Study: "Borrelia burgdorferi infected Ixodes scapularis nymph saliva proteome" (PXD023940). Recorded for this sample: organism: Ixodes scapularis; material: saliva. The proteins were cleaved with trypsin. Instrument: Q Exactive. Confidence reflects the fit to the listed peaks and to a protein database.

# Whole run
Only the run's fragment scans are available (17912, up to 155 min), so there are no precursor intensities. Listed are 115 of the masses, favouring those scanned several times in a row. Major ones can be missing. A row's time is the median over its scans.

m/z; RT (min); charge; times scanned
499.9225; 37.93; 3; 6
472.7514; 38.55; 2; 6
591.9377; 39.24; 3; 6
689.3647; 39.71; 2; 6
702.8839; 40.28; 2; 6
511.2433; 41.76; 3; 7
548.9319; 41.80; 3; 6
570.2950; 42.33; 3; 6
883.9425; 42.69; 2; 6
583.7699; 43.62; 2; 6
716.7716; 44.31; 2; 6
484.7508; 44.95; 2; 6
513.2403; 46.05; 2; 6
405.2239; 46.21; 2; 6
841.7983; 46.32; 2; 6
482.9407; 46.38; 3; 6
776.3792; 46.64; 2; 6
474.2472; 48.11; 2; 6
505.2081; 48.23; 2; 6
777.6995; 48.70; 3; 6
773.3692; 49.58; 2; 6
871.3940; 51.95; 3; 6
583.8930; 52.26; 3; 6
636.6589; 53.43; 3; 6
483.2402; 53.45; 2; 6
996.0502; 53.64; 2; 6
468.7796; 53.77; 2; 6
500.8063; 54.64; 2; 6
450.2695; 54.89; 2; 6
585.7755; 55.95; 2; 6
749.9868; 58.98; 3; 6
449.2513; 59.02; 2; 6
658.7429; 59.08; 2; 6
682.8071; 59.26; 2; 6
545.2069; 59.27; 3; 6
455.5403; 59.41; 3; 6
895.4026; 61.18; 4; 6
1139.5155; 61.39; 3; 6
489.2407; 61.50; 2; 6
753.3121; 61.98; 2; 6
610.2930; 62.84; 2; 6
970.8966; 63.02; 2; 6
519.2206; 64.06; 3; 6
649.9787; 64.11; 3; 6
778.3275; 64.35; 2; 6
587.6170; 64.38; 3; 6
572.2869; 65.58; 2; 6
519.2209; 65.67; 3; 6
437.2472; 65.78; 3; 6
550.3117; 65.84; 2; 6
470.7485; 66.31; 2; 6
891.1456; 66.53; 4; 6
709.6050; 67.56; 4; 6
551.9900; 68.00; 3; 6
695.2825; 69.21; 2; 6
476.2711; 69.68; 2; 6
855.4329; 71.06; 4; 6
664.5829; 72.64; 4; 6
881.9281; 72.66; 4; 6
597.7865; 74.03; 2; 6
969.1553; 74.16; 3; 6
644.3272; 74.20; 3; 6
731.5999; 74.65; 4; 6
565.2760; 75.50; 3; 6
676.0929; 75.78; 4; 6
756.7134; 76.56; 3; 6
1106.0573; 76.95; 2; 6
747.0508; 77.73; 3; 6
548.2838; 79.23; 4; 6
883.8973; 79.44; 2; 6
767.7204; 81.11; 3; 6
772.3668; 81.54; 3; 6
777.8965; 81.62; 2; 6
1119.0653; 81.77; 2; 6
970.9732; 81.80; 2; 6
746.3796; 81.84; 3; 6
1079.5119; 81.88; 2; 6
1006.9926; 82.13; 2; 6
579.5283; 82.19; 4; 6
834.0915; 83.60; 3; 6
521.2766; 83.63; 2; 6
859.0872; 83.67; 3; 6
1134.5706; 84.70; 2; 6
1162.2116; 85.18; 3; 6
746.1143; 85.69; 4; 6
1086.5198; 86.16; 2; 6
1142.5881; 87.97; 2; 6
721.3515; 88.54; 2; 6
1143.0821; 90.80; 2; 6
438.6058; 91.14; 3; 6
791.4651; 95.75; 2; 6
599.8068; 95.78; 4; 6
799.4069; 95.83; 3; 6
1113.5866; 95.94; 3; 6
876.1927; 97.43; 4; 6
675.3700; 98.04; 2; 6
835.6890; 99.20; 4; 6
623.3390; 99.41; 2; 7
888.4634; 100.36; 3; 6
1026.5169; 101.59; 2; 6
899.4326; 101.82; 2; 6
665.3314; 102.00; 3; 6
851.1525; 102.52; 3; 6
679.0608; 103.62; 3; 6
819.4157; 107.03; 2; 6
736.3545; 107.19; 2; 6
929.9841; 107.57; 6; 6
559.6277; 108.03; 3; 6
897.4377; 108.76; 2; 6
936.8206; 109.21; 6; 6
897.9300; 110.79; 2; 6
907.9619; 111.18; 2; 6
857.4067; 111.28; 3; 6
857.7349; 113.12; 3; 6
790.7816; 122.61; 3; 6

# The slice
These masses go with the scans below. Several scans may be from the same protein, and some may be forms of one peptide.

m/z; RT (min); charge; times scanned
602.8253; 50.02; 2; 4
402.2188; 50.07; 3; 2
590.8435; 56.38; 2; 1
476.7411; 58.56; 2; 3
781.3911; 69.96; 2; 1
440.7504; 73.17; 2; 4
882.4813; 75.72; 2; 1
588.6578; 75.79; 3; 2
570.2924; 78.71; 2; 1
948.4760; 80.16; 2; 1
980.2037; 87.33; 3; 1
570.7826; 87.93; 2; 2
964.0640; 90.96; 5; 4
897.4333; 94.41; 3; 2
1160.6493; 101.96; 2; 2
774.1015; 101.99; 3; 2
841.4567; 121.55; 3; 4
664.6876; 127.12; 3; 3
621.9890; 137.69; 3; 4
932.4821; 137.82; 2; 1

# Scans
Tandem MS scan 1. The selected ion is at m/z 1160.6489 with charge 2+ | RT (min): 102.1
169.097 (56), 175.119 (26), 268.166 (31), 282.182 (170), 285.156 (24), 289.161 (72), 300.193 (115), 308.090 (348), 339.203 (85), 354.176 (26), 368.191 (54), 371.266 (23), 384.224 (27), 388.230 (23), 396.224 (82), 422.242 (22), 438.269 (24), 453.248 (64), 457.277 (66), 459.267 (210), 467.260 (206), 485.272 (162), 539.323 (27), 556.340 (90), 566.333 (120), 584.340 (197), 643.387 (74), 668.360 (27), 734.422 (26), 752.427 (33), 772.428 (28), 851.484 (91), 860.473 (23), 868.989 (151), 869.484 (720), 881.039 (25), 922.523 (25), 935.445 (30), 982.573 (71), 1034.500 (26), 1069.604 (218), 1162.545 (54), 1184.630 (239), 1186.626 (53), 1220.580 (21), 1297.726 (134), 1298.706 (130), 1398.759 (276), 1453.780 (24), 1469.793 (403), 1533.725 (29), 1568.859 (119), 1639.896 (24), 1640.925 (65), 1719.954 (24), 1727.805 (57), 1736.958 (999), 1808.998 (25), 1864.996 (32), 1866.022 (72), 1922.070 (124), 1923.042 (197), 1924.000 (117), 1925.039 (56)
Best hit: VSLVGGAPAVATLDSLPEAIAVNR
Posterior probability: 0.99
Other candidates: none found
Peak identities: 175.119: y(1) +R, 289.161: y(2) +N, 388.230: y(3) +V, 459.267: y(4) +A, 643.387: y(6) +AI, 772.428: y(7) +E, 869.484: y(8) +P, 982.573: y(9) +L, 1069.604: y(10) +S, 1184.630: y(11) +D, 1297.726: y(12) +L, 1398.759: y(13) +T, 1469.793: y(14) +A, 1568.859: y(15) +V, 1639.896: y(16) +A, 1736.958: y(17) +P, 868.989: y(17)^2, 1864.996: y(19) +GA, 1922.070: y(20) +G, 300.193: b(3) +VSL, 584.340: b(7), 752.427: b(9) +PA, 851.484: b(10) +V, 922.523: b(11) +A, 1719.954: y(17)-NH3, 860.473: y(17)-NH3^2, 169.097: b(2)-H2O, 282.182: b(3)-H2O, 438.269: b(5)-H2O, 566.333: b(7)-H2O, 734.422: b(9)-H2O, 268.166: int. PAV, 285.156: int. AVN, 339.203: int. APAV

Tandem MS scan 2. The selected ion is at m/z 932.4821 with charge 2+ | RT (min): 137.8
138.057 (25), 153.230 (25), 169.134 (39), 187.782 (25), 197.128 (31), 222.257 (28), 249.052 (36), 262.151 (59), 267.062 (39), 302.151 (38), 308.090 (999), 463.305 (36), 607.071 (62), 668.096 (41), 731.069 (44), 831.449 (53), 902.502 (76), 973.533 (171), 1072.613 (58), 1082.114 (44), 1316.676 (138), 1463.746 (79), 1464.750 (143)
Best hit: GFPVFDEVAALVEEVSR
Posterior probability: 0.99
Other candidates: none found
Peak identities: 262.151: y(2) +SR, 831.449: y(7), 902.502: y(8) +A, 973.533: y(9) +A, 1072.613: y(10) +V, 1316.676: y(12) +DE, 1463.746: y(13) +F, 302.151: b(3) +GFP

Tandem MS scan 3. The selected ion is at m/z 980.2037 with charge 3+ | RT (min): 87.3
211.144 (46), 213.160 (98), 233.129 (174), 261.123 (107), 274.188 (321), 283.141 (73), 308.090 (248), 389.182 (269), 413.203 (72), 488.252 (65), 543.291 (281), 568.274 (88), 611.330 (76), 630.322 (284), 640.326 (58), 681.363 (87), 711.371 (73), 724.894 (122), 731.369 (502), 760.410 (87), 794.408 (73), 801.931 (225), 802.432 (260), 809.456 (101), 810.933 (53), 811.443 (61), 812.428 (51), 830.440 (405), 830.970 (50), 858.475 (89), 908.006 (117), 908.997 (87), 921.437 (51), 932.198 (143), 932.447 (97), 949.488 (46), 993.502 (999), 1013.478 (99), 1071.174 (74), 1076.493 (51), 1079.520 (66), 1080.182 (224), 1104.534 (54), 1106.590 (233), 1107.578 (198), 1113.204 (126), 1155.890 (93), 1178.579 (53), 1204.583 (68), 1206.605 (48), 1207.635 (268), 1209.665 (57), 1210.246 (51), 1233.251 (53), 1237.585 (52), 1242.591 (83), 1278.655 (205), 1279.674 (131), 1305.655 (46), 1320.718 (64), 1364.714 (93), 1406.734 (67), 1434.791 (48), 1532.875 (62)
Best hit: VLPINNELKPVTDVQATIYVTSPGDVR
Posterior probability: 0.90
Other candidates: none found
Peak identities: 274.188: y(2) +VR, 543.291: y(5) +PGD, 630.322: y(6) +S, 731.369: y(7) +T, 830.440: y(8) +V, 993.502: y(9) +Y, 1106.590: y(10) +I, 1207.635: y(11) +T, 1406.734: y(13) +QA, 213.160: b(2) +VL, 1532.875: b(14), 830.970: b(15)^2 +Q, 812.428: y(8)-H2O, 488.252: y(9)-H2O^2, 908.006: b(17)-H2O^2, 211.144: int. LP, 413.203: int. PVTD, 568.274: int. PINNE, 681.363: int. PINNEL

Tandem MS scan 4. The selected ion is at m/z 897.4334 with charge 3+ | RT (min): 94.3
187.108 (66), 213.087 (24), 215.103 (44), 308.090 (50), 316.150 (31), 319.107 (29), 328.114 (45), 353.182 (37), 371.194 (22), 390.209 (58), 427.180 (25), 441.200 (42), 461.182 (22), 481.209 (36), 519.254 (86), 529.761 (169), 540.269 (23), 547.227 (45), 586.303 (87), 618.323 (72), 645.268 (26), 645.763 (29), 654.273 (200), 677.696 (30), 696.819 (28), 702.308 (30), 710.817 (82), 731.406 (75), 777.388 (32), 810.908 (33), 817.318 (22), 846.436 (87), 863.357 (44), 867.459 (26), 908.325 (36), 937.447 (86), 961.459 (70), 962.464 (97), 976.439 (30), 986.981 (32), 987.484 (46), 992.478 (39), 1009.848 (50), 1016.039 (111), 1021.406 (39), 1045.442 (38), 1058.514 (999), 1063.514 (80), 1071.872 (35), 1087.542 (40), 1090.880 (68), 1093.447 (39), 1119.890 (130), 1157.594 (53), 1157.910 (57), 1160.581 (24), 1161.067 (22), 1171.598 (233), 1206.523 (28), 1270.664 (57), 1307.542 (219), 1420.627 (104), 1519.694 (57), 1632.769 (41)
Best hit: DVTEGDGKNEFDLVLPDDLVEGSAR
Posterior probability: 0.99
Other candidates: none found
Peak identities: 390.209: y(4), 519.254: y(5) +E, 618.323: y(6) +V, 731.406: y(7) +L, 846.436: y(8) +D, 961.459: y(9) +D, 1058.514: y(10) +P, 529.761: y(10)^2, 1171.598: y(11) +L, 586.303: y(11)^2, 1270.664: y(12) +V, 215.103: b(2) +DV, 316.150: b(3) +T, 1045.442: b(10), 1307.542: b(12) +FD, 654.273: b(12)^2, 1420.627: b(13) +L, 710.817: b(13)^2, 1519.694: b(14) +V, 1632.769: b(15) +L, 427.180: b(4)-H2O, 645.268: b(12)-H2O^2, 645.763: b(12)-NH3^2, 702.308: b(13)-NH3^2, 187.108: a(2), 213.087: int. PD, 328.114: int. PDD, 441.200: int. LPDD, 540.269: int. PDDLV

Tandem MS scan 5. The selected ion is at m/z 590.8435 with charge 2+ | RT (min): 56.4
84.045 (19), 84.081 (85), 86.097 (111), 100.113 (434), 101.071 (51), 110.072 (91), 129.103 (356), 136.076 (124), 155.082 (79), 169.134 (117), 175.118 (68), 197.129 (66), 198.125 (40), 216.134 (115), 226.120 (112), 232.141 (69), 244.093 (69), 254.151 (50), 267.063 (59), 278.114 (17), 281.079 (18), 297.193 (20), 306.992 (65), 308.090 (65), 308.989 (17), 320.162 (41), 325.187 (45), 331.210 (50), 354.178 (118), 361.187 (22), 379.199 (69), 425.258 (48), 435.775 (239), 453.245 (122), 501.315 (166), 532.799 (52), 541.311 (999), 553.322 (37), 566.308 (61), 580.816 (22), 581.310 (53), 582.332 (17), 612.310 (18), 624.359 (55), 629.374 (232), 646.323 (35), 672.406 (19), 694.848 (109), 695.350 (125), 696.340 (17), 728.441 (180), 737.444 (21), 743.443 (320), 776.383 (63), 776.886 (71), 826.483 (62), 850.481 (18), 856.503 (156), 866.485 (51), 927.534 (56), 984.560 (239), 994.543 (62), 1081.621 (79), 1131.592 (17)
Best hit: VPGAQVQGIVGR
Posterior probability: 0.99
Other candidates: none found
Peak identities: 175.118: y(1) +R, 232.141: y(2) +G, 331.210: y(3) +V, 501.315: y(5) +GI, 629.374: y(6) +Q, 728.441: y(7) +V, 856.503: y(8) +Q, 927.534: y(9) +A, 984.560: y(10) +G, 1081.621: y(11) +P, 541.311: y(11)^2, 197.129: b(2) +VP, 254.151: b(3) +G, 325.187: b(4) +A, 453.245: b(5) +Q, 850.481: b(9), 532.799: y(11)-NH3^2, 169.134: a(2), 297.193: a(4), 582.332: prec-NH3^2, 155.082: int. PG, 226.120: int. PGA, 354.178: int. PGAQ, 581.310: int. PGAQVQ, 84.045: imm(Q-NH3), 86.097: imm(L/I), 101.071: imm(Q)
Probable second peptide in the scan: SKYPC(+57.02)HQELAQHLR/3 at m/z 589.63, with 216.134: b(2), 379.199: b(3), 553.322: y(4), 624.359: y(5), 737.444: y(6), 866.485: y(7), 994.543: y(8)

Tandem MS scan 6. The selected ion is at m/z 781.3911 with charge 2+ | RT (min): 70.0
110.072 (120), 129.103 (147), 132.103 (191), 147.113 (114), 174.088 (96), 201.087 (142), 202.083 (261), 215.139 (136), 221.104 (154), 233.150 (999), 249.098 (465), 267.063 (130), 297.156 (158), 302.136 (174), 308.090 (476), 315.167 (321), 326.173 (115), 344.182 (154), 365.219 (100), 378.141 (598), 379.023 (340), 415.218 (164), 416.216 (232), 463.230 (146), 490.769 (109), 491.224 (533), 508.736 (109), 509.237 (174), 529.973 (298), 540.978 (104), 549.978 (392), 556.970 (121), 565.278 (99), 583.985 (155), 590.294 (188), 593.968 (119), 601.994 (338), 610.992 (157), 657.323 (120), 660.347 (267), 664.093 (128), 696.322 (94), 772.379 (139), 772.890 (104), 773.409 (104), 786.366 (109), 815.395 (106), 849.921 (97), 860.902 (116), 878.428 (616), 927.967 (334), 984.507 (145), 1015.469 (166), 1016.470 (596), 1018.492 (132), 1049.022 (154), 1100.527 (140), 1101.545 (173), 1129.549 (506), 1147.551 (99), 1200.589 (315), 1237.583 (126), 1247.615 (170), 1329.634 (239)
Best hit: NSLTQDKNDIAETL
Posterior probability: 0.75
Other candidates: none found
Peak identities: 132.103: y(1) +L, 233.150: y(2) +T, 1247.615: y(11), 202.083: b(2) +NS, 315.167: b(3) +L, 416.216: b(4) +T, 1016.470: b(9), 508.736: b(9)^2, 1129.549: b(10) +I, 565.278: b(10)^2, 1200.589: b(11) +A, 1329.634: b(12) +E, 215.139: y(2)-H2O, 344.182: y(3)-H2O, 415.218: y(4)-H2O, 297.156: b(3)-H2O, 174.088: a(2), 772.379: prec-H2O^2, 302.136: int. AET

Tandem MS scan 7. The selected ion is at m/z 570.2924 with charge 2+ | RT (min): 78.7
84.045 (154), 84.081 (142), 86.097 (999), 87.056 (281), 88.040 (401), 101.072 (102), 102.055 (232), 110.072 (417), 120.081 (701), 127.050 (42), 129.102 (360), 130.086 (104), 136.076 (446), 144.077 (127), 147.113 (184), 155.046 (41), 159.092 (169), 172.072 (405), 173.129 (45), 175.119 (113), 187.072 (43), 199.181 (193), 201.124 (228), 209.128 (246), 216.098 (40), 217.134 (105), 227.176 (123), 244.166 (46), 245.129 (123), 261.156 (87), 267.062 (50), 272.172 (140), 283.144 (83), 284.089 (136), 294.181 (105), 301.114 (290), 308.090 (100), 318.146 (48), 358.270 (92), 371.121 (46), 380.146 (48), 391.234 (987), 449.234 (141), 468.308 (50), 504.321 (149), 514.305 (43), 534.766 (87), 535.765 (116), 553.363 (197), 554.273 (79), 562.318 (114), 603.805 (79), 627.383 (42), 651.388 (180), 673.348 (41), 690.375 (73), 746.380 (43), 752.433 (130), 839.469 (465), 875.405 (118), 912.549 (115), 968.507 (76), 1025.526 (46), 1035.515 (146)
Best hit: NGESTFLPFK
Posterior probability: 0.99
Other candidates: none found
Peak identities: 147.113: y(1) +K, 294.181: y(2) +F, 391.234: y(3) +P, 504.321: y(4) +L, 651.388: y(5) +F, 752.433: y(6) +T, 839.469: y(7) +S, 968.507: y(8) +E, 1025.526: y(9) +G, 172.072: b(2) +NG, 301.114: b(3) +E, 129.102: y(1)-H2O, 130.086: y(1)-NH3, 155.046: b(2)-NH3, 284.089: b(3)-NH3, 371.121: b(4)-NH3, 87.056: a(1), 144.077: a(2), 187.072: int. GE, 217.134: int. PF-CO, 245.129: int. PF, 84.045: imm(E-H2O), 84.081: imm(K-NH3), 86.097: imm(L/I), 102.055: imm(E), 120.081: imm(F)

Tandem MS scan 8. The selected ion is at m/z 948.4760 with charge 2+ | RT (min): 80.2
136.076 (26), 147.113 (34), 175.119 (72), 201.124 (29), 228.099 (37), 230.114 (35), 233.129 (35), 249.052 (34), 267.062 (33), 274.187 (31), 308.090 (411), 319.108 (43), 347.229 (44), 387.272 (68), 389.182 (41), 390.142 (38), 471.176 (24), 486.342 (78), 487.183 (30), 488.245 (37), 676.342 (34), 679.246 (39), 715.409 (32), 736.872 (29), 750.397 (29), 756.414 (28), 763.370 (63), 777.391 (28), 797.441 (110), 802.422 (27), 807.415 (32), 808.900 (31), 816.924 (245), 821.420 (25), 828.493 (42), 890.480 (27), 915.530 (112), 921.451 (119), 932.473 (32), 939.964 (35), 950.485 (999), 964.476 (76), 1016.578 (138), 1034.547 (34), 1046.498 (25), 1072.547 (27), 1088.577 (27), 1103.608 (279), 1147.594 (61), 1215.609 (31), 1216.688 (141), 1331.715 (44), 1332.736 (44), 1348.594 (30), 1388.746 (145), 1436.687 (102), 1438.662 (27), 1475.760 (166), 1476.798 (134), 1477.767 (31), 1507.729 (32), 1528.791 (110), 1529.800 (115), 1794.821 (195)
Best hit: not identified

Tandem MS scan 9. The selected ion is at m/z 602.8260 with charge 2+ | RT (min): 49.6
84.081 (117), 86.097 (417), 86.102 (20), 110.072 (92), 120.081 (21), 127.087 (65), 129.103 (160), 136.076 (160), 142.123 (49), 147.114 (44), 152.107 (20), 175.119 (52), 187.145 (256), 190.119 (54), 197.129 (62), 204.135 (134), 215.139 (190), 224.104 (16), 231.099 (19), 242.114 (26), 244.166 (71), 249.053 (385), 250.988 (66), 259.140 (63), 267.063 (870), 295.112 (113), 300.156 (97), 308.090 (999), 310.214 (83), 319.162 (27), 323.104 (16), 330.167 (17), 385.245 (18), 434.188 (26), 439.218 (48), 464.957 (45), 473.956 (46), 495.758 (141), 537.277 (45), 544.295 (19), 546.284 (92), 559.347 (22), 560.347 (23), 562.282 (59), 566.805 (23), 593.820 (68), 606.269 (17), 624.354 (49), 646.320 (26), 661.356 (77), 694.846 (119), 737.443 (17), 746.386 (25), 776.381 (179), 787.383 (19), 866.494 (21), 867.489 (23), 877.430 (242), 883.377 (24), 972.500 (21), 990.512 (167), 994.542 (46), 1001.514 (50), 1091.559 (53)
Best hit: LTLTDVKDDGK
Posterior probability: 0.99
Other candidates: none found
Peak identities: 147.114: y(1) +K, 204.135: y(2) +G, 319.162: y(3) +D, 434.188: y(4) +D, 562.282: y(5) +K, 661.356: y(6) +V, 776.381: y(7) +D, 877.430: y(8) +T, 439.218: y(8)^2, 990.512: y(9) +L, 495.758: y(9)^2, 1091.559: y(10) +T, 546.284: y(10)^2, 215.139: b(2) +LT, 544.295: b(5) +LTD, 1001.514: b(9), 129.103: y(1)-H2O, 972.500: y(9)-H2O, 537.277: y(10)-H2O^2, 197.129: b(2)-H2O, 310.214: b(3)-H2O, 187.145: a(2), 593.820: prec-H2O^2, 330.167: int. LTD, 84.081: imm(K-NH3), 86.097: imm(L/I)

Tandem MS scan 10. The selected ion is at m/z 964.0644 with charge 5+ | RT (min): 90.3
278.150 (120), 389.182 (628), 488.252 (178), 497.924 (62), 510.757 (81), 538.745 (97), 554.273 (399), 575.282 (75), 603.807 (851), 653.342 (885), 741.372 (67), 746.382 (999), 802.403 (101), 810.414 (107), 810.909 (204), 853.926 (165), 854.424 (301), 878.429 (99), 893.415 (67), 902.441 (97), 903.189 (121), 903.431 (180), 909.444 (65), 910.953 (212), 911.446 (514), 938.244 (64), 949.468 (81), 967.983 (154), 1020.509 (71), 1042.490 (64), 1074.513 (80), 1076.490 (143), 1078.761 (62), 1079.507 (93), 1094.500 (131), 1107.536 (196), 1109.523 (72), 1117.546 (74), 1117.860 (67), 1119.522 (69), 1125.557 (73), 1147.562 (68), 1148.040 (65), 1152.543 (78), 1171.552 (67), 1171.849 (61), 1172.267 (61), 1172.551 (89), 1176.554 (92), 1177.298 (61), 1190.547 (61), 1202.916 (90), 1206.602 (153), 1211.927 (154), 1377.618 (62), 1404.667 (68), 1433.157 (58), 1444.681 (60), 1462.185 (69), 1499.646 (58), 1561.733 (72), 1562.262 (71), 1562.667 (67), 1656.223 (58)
Best hit: none found

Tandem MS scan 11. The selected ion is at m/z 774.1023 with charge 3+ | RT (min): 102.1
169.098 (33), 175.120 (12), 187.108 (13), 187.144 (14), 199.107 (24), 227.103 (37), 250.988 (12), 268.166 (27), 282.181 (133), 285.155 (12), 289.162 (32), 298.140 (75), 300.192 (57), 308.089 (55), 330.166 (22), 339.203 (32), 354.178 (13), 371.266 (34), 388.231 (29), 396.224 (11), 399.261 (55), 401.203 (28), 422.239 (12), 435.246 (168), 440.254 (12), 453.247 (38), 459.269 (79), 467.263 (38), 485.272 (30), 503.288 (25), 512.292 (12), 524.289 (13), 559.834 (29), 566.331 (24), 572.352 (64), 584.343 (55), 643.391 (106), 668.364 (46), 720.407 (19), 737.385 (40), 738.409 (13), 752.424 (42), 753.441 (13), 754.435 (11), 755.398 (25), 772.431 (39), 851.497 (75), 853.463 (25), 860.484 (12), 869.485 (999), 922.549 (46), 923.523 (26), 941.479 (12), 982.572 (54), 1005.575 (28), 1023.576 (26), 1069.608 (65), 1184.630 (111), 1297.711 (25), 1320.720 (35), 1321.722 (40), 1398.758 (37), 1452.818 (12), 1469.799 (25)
The same neutral mass as scan 1, in a different charge state and at about the same time. Recurring here: scan 1's y(7), y(8), y(9), y(10), y(11), y(12), y(13) and y(14).
Best hit: VSLVGGAPAVATLDSLPEAIAVNR
Posterior probability: 0.99
Other candidates: none found
Peak identities: 175.120: y(1) +R, 289.162: y(2) +N, 388.231: y(3) +V, 459.269: y(4) +A, 572.352: y(5) +I, 643.391: y(6) +A, 772.431: y(7) +E, 869.485: y(8) +P, 435.246: y(8)^2, 982.572: y(9) +L, 1069.608: y(10) +S, 1184.630: y(11) +D, 1297.711: y(12) +L, 1398.758: y(13) +T, 1469.799: y(14) +A, 187.108: b(2) +VS, 300.192: b(3) +L, 399.261: b(4) +V, 584.343: b(7) +GGA, 752.424: b(9) +PA, 851.497: b(10) +V, 1023.576: b(12) +AT, 755.398: y(7)-NH3, 169.098: b(2)-H2O, 282.181: b(3)-H2O, 566.331: b(7)-H2O, 1005.575: b(12)-H2O, 1320.720: b(15)-H2O, 371.266: a(4), 199.107: int. PE-CO, 227.103: int. PE, 268.166: int. PAV, 285.155: int. AVN, 298.140: int. PEA, 330.166: int. TLD, 339.203: int. APAV, 401.203: int. ATLD, 440.254: int. PAVAT, 1321.722: b(15)-H2O iso1

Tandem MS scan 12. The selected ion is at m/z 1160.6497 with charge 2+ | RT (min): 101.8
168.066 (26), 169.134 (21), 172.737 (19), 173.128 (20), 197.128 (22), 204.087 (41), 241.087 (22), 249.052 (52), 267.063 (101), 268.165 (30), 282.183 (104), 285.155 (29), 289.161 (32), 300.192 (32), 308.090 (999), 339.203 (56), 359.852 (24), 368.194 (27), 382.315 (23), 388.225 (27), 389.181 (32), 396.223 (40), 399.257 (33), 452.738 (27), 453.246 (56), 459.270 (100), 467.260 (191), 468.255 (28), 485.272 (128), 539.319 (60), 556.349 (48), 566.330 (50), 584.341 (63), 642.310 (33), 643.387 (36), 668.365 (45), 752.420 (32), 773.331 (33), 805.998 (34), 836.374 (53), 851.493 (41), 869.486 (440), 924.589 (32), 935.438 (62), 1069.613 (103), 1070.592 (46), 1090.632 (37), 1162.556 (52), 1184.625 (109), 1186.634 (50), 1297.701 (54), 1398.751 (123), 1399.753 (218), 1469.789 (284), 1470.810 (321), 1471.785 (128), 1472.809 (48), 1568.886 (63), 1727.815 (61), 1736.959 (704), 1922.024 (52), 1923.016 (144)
Same neutral mass as scan 11, in a different charge state and at about the same time. Shared peaks include that scan's y(4), y(6), y(8), y(10), y(11), y(12), y(13) and y(14).
Best hit: VSLVGGAPAVATLDSLPEAIAVNR
Posterior probability: 0.99
Other candidates: none found
Peak identities: 289.161: y(2) +NR, 388.225: y(3) +V, 459.270: y(4) +A, 643.387: y(6) +AI, 869.486: y(8) +PE, 1069.613: y(10) +SL, 1184.625: y(11) +D, 1297.701: y(12) +L, 1398.751: y(13) +T, 1469.789: y(14) +A, 1568.886: y(15) +V, 1736.959: y(17) +PA, 1922.024: y(20) +GGA, 300.192: b(3) +VSL, 399.257: b(4) +V, 584.341: b(7) +GGA, 752.420: b(9) +PA, 851.493: b(10) +V, 282.183: b(3)-H2O, 566.330: b(7)-H2O, 268.165: int. PAV, 285.155: int. AVN, 339.203: int. APAV

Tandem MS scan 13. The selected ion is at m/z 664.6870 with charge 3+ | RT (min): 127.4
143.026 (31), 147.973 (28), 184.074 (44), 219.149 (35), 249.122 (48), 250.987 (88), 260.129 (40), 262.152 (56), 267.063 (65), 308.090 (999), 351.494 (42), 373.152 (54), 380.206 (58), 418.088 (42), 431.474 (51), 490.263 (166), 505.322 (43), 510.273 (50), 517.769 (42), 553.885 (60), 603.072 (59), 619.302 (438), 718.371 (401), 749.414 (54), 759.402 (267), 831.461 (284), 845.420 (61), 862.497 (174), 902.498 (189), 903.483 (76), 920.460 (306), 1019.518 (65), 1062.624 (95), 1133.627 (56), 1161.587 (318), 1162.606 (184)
Relative to scan 2, the neutral mass is about 128.09 Da heavier. The peaks in common include that scan's y(2), y(7) and y(8).
Best hit: KGFPVFDEVAALVEEVSR
Posterior probability: 0.90
Other candidates: none found
Peak identities: 262.152: y(2) +SR, 490.263: y(4) +EV, 619.302: y(5) +E, 718.371: y(6) +V, 831.461: y(7) +L, 902.498: y(8) +A, 920.460: b(8), 1019.518: b(9) +V, 510.273: b(9)^2, 1161.587: b(11) +AA

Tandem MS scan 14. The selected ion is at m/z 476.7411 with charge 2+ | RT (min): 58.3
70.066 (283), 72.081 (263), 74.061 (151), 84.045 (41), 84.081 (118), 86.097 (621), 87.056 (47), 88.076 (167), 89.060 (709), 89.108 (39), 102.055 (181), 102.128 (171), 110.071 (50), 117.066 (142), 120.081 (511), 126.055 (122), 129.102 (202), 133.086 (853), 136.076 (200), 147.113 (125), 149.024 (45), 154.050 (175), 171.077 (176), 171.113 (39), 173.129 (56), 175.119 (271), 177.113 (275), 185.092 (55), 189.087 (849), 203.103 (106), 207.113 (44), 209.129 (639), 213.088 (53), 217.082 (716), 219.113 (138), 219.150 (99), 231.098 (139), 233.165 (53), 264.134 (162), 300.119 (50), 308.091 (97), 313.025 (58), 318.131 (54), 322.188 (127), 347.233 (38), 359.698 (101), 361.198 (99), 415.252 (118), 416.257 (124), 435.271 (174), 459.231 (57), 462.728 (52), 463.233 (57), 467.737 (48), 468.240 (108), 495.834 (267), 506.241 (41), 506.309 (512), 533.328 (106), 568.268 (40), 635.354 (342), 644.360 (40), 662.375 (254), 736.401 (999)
Best hit: SETEALFR
Posterior probability: 0.99
Other candidates: none found
Peak identities: 175.119: y(1) +R, 322.188: y(2) +F, 435.271: y(3) +L, 506.309: y(4) +A, 635.354: y(5) +E, 736.401: y(6) +T, 217.082: b(2) +SE, 318.131: b(3) +T, 359.698: y(6)-H2O^2, 300.119: b(3)-H2O, 189.087: a(2), 467.737: prec-H2O^2, 203.103: int. ET-CO, 213.088: int. ET-H2O, 231.098: int. ET, 74.061: imm(T), 84.045: imm(E-H2O), 86.097: imm(L/I), 102.055: imm(E), 120.081: imm(F)

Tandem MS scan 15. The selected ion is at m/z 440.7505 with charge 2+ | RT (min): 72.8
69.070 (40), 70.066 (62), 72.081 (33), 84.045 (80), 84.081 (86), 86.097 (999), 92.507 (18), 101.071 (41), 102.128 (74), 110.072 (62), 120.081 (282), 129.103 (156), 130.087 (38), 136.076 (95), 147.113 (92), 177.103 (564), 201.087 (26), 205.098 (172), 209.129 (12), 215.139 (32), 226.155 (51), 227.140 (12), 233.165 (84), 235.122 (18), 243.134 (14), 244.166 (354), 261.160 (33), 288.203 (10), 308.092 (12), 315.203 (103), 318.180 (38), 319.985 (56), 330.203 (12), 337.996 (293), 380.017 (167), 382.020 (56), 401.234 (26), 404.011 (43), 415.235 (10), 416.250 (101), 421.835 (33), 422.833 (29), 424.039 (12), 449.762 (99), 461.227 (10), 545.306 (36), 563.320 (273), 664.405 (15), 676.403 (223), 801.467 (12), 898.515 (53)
Best hit: GFIFTAPK
Posterior probability: 0.99
Other candidates: none found
Peak identities: 147.113: y(1) +K, 244.166: y(2) +P, 315.203: y(3) +A, 416.250: y(4) +T, 563.320: y(5) +F, 676.403: y(6) +I, 205.098: b(2) +GF, 318.180: b(3) +I, 129.103: y(1)-H2O, 130.087: y(1)-NH3, 226.155: y(2)-H2O, 227.140: y(2)-NH3, 545.306: y(5)-H2O, 177.103: a(2), 233.165: int. FI-CO, 261.160: int. FI, 70.066: imm(P), 84.081: imm(K-NH3), 86.097: imm(L/I), 120.081: imm(F)

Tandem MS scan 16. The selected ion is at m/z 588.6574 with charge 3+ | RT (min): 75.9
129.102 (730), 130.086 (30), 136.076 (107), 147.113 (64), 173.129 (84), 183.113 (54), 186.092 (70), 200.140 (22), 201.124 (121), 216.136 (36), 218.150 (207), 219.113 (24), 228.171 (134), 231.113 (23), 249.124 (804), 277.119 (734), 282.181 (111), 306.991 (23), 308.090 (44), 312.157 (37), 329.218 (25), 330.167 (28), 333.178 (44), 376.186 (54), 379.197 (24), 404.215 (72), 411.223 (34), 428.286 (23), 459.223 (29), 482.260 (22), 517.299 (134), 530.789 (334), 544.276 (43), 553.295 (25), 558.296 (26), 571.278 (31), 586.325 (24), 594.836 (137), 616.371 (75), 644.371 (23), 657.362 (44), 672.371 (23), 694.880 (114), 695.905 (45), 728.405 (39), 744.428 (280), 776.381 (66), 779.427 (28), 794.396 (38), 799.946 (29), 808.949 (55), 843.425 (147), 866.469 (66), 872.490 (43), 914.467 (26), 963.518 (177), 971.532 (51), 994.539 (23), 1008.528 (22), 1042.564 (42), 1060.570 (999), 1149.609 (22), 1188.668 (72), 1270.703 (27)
Best hit: FEVTVKPPSYVLADAK
Posterior probability: 0.99
Other candidates: none found
Peak identities: 147.113: y(1) +K, 218.150: y(2) +A, 333.178: y(3) +D, 404.215: y(4) +A, 517.299: y(5) +L, 616.371: y(6) +V, 779.427: y(7) +Y, 866.469: y(8) +S, 963.518: y(9) +P, 482.260: y(9)^2, 1060.570: y(10) +P, 530.789: y(10)^2, 1188.668: y(11) +K, 594.836: y(11)^2, 644.371: y(12)^2 +V, 744.428: y(14)^2 +VT, 808.949: y(15)^2 +E, 277.119: b(2) +FE, 376.186: b(3) +V, 129.102: y(1)-H2O, 130.086: y(1)-NH3, 200.140: y(2)-H2O, 201.124: y(2)-NH3, 1042.564: y(10)-H2O, 586.325: y(11)-NH3^2, 1270.703: y(12)-NH3, 799.946: y(15)-H2O^2, 459.223: b(4)-H2O, 558.296: b(5)-H2O, 672.371: b(12)-NH3^2, 249.124: a(2), 228.171: int. VK, 312.157: int. EVT-H2O, 329.218: int. TVK, 330.167: int. EVT, 428.286: int. VTVK, 544.276: int. PPSYV, 657.362: int. PPSYVL, 136.076: imm(Y)

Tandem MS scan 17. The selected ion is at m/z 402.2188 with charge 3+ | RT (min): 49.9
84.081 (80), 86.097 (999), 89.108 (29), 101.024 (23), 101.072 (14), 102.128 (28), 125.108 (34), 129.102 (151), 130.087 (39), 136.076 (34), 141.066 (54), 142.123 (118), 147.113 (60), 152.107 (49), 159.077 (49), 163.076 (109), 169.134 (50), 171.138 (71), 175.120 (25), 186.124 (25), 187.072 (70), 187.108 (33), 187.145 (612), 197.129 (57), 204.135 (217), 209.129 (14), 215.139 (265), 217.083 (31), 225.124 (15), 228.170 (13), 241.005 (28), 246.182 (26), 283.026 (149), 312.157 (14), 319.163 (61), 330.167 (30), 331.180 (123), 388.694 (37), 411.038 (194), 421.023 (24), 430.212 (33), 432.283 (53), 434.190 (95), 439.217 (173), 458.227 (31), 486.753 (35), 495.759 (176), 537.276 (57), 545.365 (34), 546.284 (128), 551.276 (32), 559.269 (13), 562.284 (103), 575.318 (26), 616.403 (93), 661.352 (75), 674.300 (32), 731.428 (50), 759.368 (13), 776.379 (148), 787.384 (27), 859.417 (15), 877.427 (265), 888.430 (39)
Same neutral mass as scan 9, at another charge and at about the same time. Recurring here: scan 9's y(4), y(5), y(6), y(7), y(8), y(8)^2, y(9)^2 and y(10)^2.
Best hit: LTLTDVKDDGK
Posterior probability: 0.99
Other candidates: none found
Peak identities: 147.113: y(1) +K, 204.135: y(2) +G, 319.163: y(3) +D, 434.190: y(4) +D, 562.284: y(5) +K, 661.352: y(6) +V, 331.180: y(6)^2, 776.379: y(7) +D, 388.694: y(7)^2, 877.427: y(8) +T, 439.217: y(8)^2, 495.759: y(9)^2 +L, 546.284: y(10)^2 +T, 215.139: b(2) +LT, 129.102: y(1)-H2O, 130.087: y(1)-NH3, 186.124: y(2)-H2O, 187.108: y(2)-NH3, 859.417: y(8)-H2O, 430.212: y(8)-H2O^2, 486.753: y(9)-H2O^2, 537.276: y(10)-H2O^2, 197.129: b(2)-H2O, 187.145: a(2), 217.083: int. TD, 228.170: int. VK, 312.157: int. LTD-H2O, 330.167: int. LTD, 458.227: int. DVKD, 84.081: imm(K-NH3), 86.097: imm(L/I)

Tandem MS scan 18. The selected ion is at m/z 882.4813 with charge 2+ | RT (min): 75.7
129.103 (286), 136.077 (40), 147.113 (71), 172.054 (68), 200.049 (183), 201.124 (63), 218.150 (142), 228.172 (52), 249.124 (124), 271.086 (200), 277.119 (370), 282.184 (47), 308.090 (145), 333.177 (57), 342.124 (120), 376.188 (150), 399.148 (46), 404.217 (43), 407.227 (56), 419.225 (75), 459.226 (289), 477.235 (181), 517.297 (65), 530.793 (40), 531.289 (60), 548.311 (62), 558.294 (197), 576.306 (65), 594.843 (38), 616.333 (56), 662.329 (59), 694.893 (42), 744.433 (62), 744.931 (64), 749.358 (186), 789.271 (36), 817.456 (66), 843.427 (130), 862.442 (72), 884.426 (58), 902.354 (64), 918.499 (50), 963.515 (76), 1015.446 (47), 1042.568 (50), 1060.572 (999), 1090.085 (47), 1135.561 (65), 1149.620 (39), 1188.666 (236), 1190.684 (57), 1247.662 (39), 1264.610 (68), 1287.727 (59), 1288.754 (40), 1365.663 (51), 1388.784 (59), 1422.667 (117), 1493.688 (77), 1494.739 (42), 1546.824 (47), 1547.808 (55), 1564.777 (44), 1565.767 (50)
The same neutral mass as scan 16, in a different charge state and at about the same time. Recurring here: scan 16's y(4), y(5), y(9), y(10), y(10)^2, y(11), y(11)^2 and y(14)^2.
Best hit: FEVTVKPPSYVLADAK
Posterior probability: 0.99
Other candidates: none found
Peak identities: 147.113: y(1) +K, 218.150: y(2) +A, 333.177: y(3) +D, 404.217: y(4) +A, 517.297: y(5) +L, 963.515: y(9), 1060.572: y(10) +P, 530.793: y(10)^2, 1188.666: y(11) +K, 594.843: y(11)^2, 1287.727: y(12) +V, 1388.784: y(13) +T, 694.893: y(13)^2, 744.433: y(14)^2 +V, 277.119: b(2) +FE, 376.188: b(3) +V, 477.235: b(4) +T, 576.306: b(5) +V, 1247.662: b(11), 1546.824: b(14) +LAD, 129.103: y(1)-H2O, 201.124: y(2)-NH3, 1042.568: y(10)-H2O, 459.226: b(4)-H2O, 558.294: b(5)-H2O, 249.124: a(2), 548.311: a(5), 228.172: int. VK, 136.077: imm(Y), 744.931: y(14)^2 iso1

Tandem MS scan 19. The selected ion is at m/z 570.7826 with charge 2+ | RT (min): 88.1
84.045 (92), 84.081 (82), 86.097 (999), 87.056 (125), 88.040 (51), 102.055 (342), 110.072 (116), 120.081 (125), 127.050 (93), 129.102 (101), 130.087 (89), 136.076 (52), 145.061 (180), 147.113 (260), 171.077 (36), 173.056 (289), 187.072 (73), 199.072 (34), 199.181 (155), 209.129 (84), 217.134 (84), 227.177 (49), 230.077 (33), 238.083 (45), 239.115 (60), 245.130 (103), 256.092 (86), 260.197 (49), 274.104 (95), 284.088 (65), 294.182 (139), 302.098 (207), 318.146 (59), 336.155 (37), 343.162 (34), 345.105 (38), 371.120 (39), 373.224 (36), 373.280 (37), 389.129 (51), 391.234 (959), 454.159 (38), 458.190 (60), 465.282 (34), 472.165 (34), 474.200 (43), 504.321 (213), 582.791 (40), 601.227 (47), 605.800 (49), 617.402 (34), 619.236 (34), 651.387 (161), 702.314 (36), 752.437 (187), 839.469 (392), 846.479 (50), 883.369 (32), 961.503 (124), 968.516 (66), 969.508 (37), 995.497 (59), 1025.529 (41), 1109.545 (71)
Compared with scan 7, the neutral mass is about 0.98 Da heavier. The peaks in common include that scan's y(2), y(3), y(4), y(5), y(6), y(7), y(8) and y(9). Moved by the same mass: scan 7's b(2) to 173.056, b(3) to 302.098.
Best hit: N(+0.98)GESTFLPFK
Posterior probability: 0.99
Other candidates: none found
Peak identities: 147.113: y(1) +K, 294.182: y(2) +F, 391.234: y(3) +P, 504.321: y(4) +L, 651.387: y(5) +F, 752.437: y(6) +T, 839.469: y(7) +S, 968.516: y(8) +E, 1025.529: y(9) +G, 173.056: b(2) +N(+0.98)G, 302.098: b(3) +E, 389.129: b(4) +S, 129.102: y(1)-H2O, 130.087: y(1)-NH3, 373.224: y(3)-H2O, 284.088: b(3)-H2O, 371.120: b(4)-H2O, 472.165: b(5)-H2O, 619.236: b(6)-H2O, 88.040: a(1), 145.061: a(2), 274.104: a(3), 187.072: int. GE, 217.134: int. PF-CO, 245.130: int. PF, 318.146: int. STF-H2O, 336.155: int. STF, 84.045: imm(E-H2O), 84.081: imm(K-NH3), 86.097: imm(L/I), 102.055: imm(E), 120.081: imm(F)

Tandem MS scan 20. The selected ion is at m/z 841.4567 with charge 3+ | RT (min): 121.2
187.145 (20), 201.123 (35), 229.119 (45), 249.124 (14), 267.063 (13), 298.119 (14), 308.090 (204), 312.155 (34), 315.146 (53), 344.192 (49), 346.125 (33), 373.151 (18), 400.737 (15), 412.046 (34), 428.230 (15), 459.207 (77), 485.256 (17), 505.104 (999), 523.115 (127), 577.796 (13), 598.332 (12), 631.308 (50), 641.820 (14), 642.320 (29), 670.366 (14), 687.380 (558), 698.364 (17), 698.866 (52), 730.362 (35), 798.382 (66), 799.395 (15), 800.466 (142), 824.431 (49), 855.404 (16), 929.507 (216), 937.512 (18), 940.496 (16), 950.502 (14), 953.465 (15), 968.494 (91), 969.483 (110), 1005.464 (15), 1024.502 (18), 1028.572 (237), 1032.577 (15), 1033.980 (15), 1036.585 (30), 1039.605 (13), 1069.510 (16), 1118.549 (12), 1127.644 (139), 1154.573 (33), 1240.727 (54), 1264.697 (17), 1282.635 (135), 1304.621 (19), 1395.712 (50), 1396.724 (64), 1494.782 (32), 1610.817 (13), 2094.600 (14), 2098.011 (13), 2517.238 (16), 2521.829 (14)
Best hit: LSEEPELGLWQIVVELPSQTVR
Posterior probability: 0.99
Other candidates: none found
Peak identities: 687.380: y(6), 344.192: y(6)^2, 800.466: y(7) +L, 400.737: y(7)^2, 929.507: y(8) +E, 1028.572: y(9) +V, 1127.644: y(10) +V, 1240.727: y(11) +I, 1032.577: y(18)^2, 201.123: b(2) +LS, 459.207: b(4) +EE, 798.382: b(7) +PEL, 855.404: b(8) +G, 968.494: b(9) +L, 1154.573: b(10) +W, 1282.635: b(11) +Q, 1395.712: b(12) +I, 1494.782: b(13) +V, 312.155: b(3)-H2O, 940.496: a(9), 229.119: int. VE, 315.146: int. WQ, 346.125: int. SEE, 428.230: int. LWQ, 1396.724: b(12) iso1

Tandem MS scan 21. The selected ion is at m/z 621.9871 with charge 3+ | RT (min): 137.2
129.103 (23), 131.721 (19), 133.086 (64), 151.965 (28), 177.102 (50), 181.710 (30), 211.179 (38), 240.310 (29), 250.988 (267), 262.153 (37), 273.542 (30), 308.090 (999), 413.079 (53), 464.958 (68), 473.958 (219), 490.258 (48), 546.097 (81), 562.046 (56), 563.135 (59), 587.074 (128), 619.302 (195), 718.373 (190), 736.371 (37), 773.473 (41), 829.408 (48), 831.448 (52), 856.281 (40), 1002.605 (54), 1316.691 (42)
Same neutral mass as scan 2, at another charge. Shared peaks include scan 2's y(2), y(7) and y(12).
Best hit: GFPVFDEVAALVEEVSR
Posterior probability: 0.90
Other candidates: none found
Peak identities: 262.153: y(2) +SR, 490.258: y(4) +EV, 619.302: y(5) +E, 718.373: y(6) +V, 831.448: y(7) +L, 1316.691: y(12), 177.102: a(2)

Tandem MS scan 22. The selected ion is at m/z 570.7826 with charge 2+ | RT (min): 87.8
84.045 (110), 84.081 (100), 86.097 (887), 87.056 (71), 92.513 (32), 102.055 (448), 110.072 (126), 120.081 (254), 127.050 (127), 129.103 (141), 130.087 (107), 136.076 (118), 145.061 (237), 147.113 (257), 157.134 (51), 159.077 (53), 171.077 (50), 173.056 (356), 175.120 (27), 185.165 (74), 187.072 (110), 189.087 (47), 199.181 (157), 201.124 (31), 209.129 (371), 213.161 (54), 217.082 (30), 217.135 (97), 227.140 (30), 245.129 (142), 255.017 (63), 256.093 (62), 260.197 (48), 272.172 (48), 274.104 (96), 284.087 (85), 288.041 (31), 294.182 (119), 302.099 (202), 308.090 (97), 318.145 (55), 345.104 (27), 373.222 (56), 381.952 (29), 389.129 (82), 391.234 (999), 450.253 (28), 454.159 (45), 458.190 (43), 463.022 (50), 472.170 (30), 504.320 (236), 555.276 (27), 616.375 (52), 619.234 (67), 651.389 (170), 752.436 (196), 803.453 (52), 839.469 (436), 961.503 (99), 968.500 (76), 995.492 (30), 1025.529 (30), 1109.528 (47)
Same precursor as scan 19 and at about the same time. Shared peaks include that scan's y(1), y(2), y(3), y(4), y(5), y(6), y(7) and y(9).
Best hit: N(+0.98)GESTFLPFK
Posterior probability: 0.99
Other candidates: none found
Peak identities: 147.113: y(1) +K, 294.182: y(2) +F, 391.234: y(3) +P, 504.320: y(4) +L, 651.389: y(5) +F, 752.436: y(6) +T, 839.469: y(7) +S, 1025.529: y(9) +GE, 173.056: b(2) +N(+0.98)G, 302.099: b(3) +E, 389.129: b(4) +S, 129.103: y(1)-H2O, 130.087: y(1)-NH3, 373.222: y(3)-H2O, 284.087: b(3)-H2O, 472.170: b(5)-H2O, 619.234: b(6)-H2O, 145.061: a(2), 274.104: a(3), 159.077: int. GE-CO, 171.077: int. ST-H2O, 187.072: int. GE, 189.087: int. ST, 217.082: int. ES, 217.135: int. PF-CO, 245.129: int. PF, 84.045: imm(E-H2O), 84.081: imm(K-NH3), 86.097: imm(L/I), 102.055: imm(E), 120.081: imm(F)

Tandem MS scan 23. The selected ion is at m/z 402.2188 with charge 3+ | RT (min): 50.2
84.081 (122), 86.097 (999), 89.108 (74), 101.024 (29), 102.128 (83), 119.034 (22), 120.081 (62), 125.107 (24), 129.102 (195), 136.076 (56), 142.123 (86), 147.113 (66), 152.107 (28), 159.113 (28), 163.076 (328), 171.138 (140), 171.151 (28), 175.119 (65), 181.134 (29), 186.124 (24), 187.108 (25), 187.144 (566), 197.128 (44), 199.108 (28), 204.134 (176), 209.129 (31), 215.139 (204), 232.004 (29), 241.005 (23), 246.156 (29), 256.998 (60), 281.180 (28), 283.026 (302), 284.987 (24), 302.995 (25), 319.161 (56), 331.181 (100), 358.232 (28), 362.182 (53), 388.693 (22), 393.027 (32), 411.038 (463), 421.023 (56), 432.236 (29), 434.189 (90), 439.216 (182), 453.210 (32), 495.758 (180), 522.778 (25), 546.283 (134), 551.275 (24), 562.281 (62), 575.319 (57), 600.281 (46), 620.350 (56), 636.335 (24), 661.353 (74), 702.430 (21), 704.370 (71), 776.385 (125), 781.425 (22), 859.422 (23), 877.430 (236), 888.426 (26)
The same precursor as scan 17 and at about the same time. Recurring here: that scan's y(6), y(6)^2, y(7), y(7)^2, y(8), y(8)^2, y(9)^2 and y(10)^2.
Best hit: LTLTDVKDDGK
Posterior probability: 0.99
Other candidates: none found
Peak identities: 147.113: y(1) +K, 204.134: y(2) +G, 319.161: y(3) +D, 434.189: y(4) +D, 562.281: y(5) +K, 661.353: y(6) +V, 331.181: y(6)^2, 776.385: y(7) +D, 388.693: y(7)^2, 877.430: y(8) +T, 439.216: y(8)^2, 495.758: y(9)^2 +L, 546.283: y(10)^2 +T, 215.139: b(2) +LT, 129.102: y(1)-H2O, 186.124: y(2)-H2O, 187.108: y(2)-NH3, 859.422: y(8)-H2O, 197.128: b(2)-H2O, 187.144: a(2), 84.081: imm(K-NH3), 86.097: imm(L/I)

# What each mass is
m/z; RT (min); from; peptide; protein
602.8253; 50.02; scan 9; LTLTDVKDDGK; TEP1-F (A0A4D5RH81)
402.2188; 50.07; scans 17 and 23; LTLTDVKDDGK; TEP1-F (A0A4D5RH81)
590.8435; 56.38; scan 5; VPGAQVQGIVGR; Putative selenoprotein t/w/m 3 (A0A4D5RKA7)
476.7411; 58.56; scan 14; SETEALFR; TEP1-F (A0A4D5RH81)
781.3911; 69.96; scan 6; NSLTQDKNDIAETL (uncertain); -
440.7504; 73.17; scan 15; GFIFTAPK; TEP1-F (A0A4D5RH81)
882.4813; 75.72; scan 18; FEVTVKPPSYVLADAK; TEP1-F (A0A4D5RH81)
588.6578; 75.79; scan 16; FEVTVKPPSYVLADAK; TEP1-F (A0A4D5RH81)
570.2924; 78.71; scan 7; NGESTFLPFK; TEP1-F (A0A4D5RH81)
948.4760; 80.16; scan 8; unlabelled; -
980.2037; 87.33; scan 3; VLPINNELKPVTDVQATIYVTSPGDVR; TEP1-F (A0A4D5RH81)
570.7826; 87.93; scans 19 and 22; N(+0.98)GESTFLPFK; TEP1-F (A0A4D5RH81)
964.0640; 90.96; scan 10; unlabelled; -
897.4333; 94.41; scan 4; DVTEGDGKNEFDLVLPDDLVEGSAR; a variant or close relative of TEP1-F (A0A4D5RH81)
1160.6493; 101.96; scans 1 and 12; VSLVGGAPAVATLDSLPEAIAVNR; a variant or close relative of TEP1-F (A0A4D5RH81)
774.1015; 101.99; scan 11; VSLVGGAPAVATLDSLPEAIAVNR; a variant or close relative of TEP1-F (A0A4D5RH81)
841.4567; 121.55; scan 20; LSEEPELGLWQIVVELPSQTVR; TEP1-F (A0A4D5RH81)
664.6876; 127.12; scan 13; KGFPVFDEVAALVEEVSR; Putative selenoprotein t/w/m 3 (A0A4D5RKA7)
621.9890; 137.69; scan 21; GFPVFDEVAALVEEVSR; Putative selenoprotein t/w/m 3 (A0A4D5RKA7)
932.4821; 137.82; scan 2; GFPVFDEVAALVEEVSR; Putative selenoprotein t/w/m 3 (A0A4D5RKA7)

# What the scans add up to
- Scans 1, 3, 4, 7, 9, 11, 12, 14, 15, 16, 17, 18, 19, 20, 22 and 23: 9 peptides of TEP1-F (A0A4D5RH81) or of its close relatives.
- Scans 2, 5, 13 and 21: 3 peptides of Putative selenoprotein t/w/m 3 (A0A4D5RKA7). These scans cover residues 17-28 and 48-65 of its 77 residues.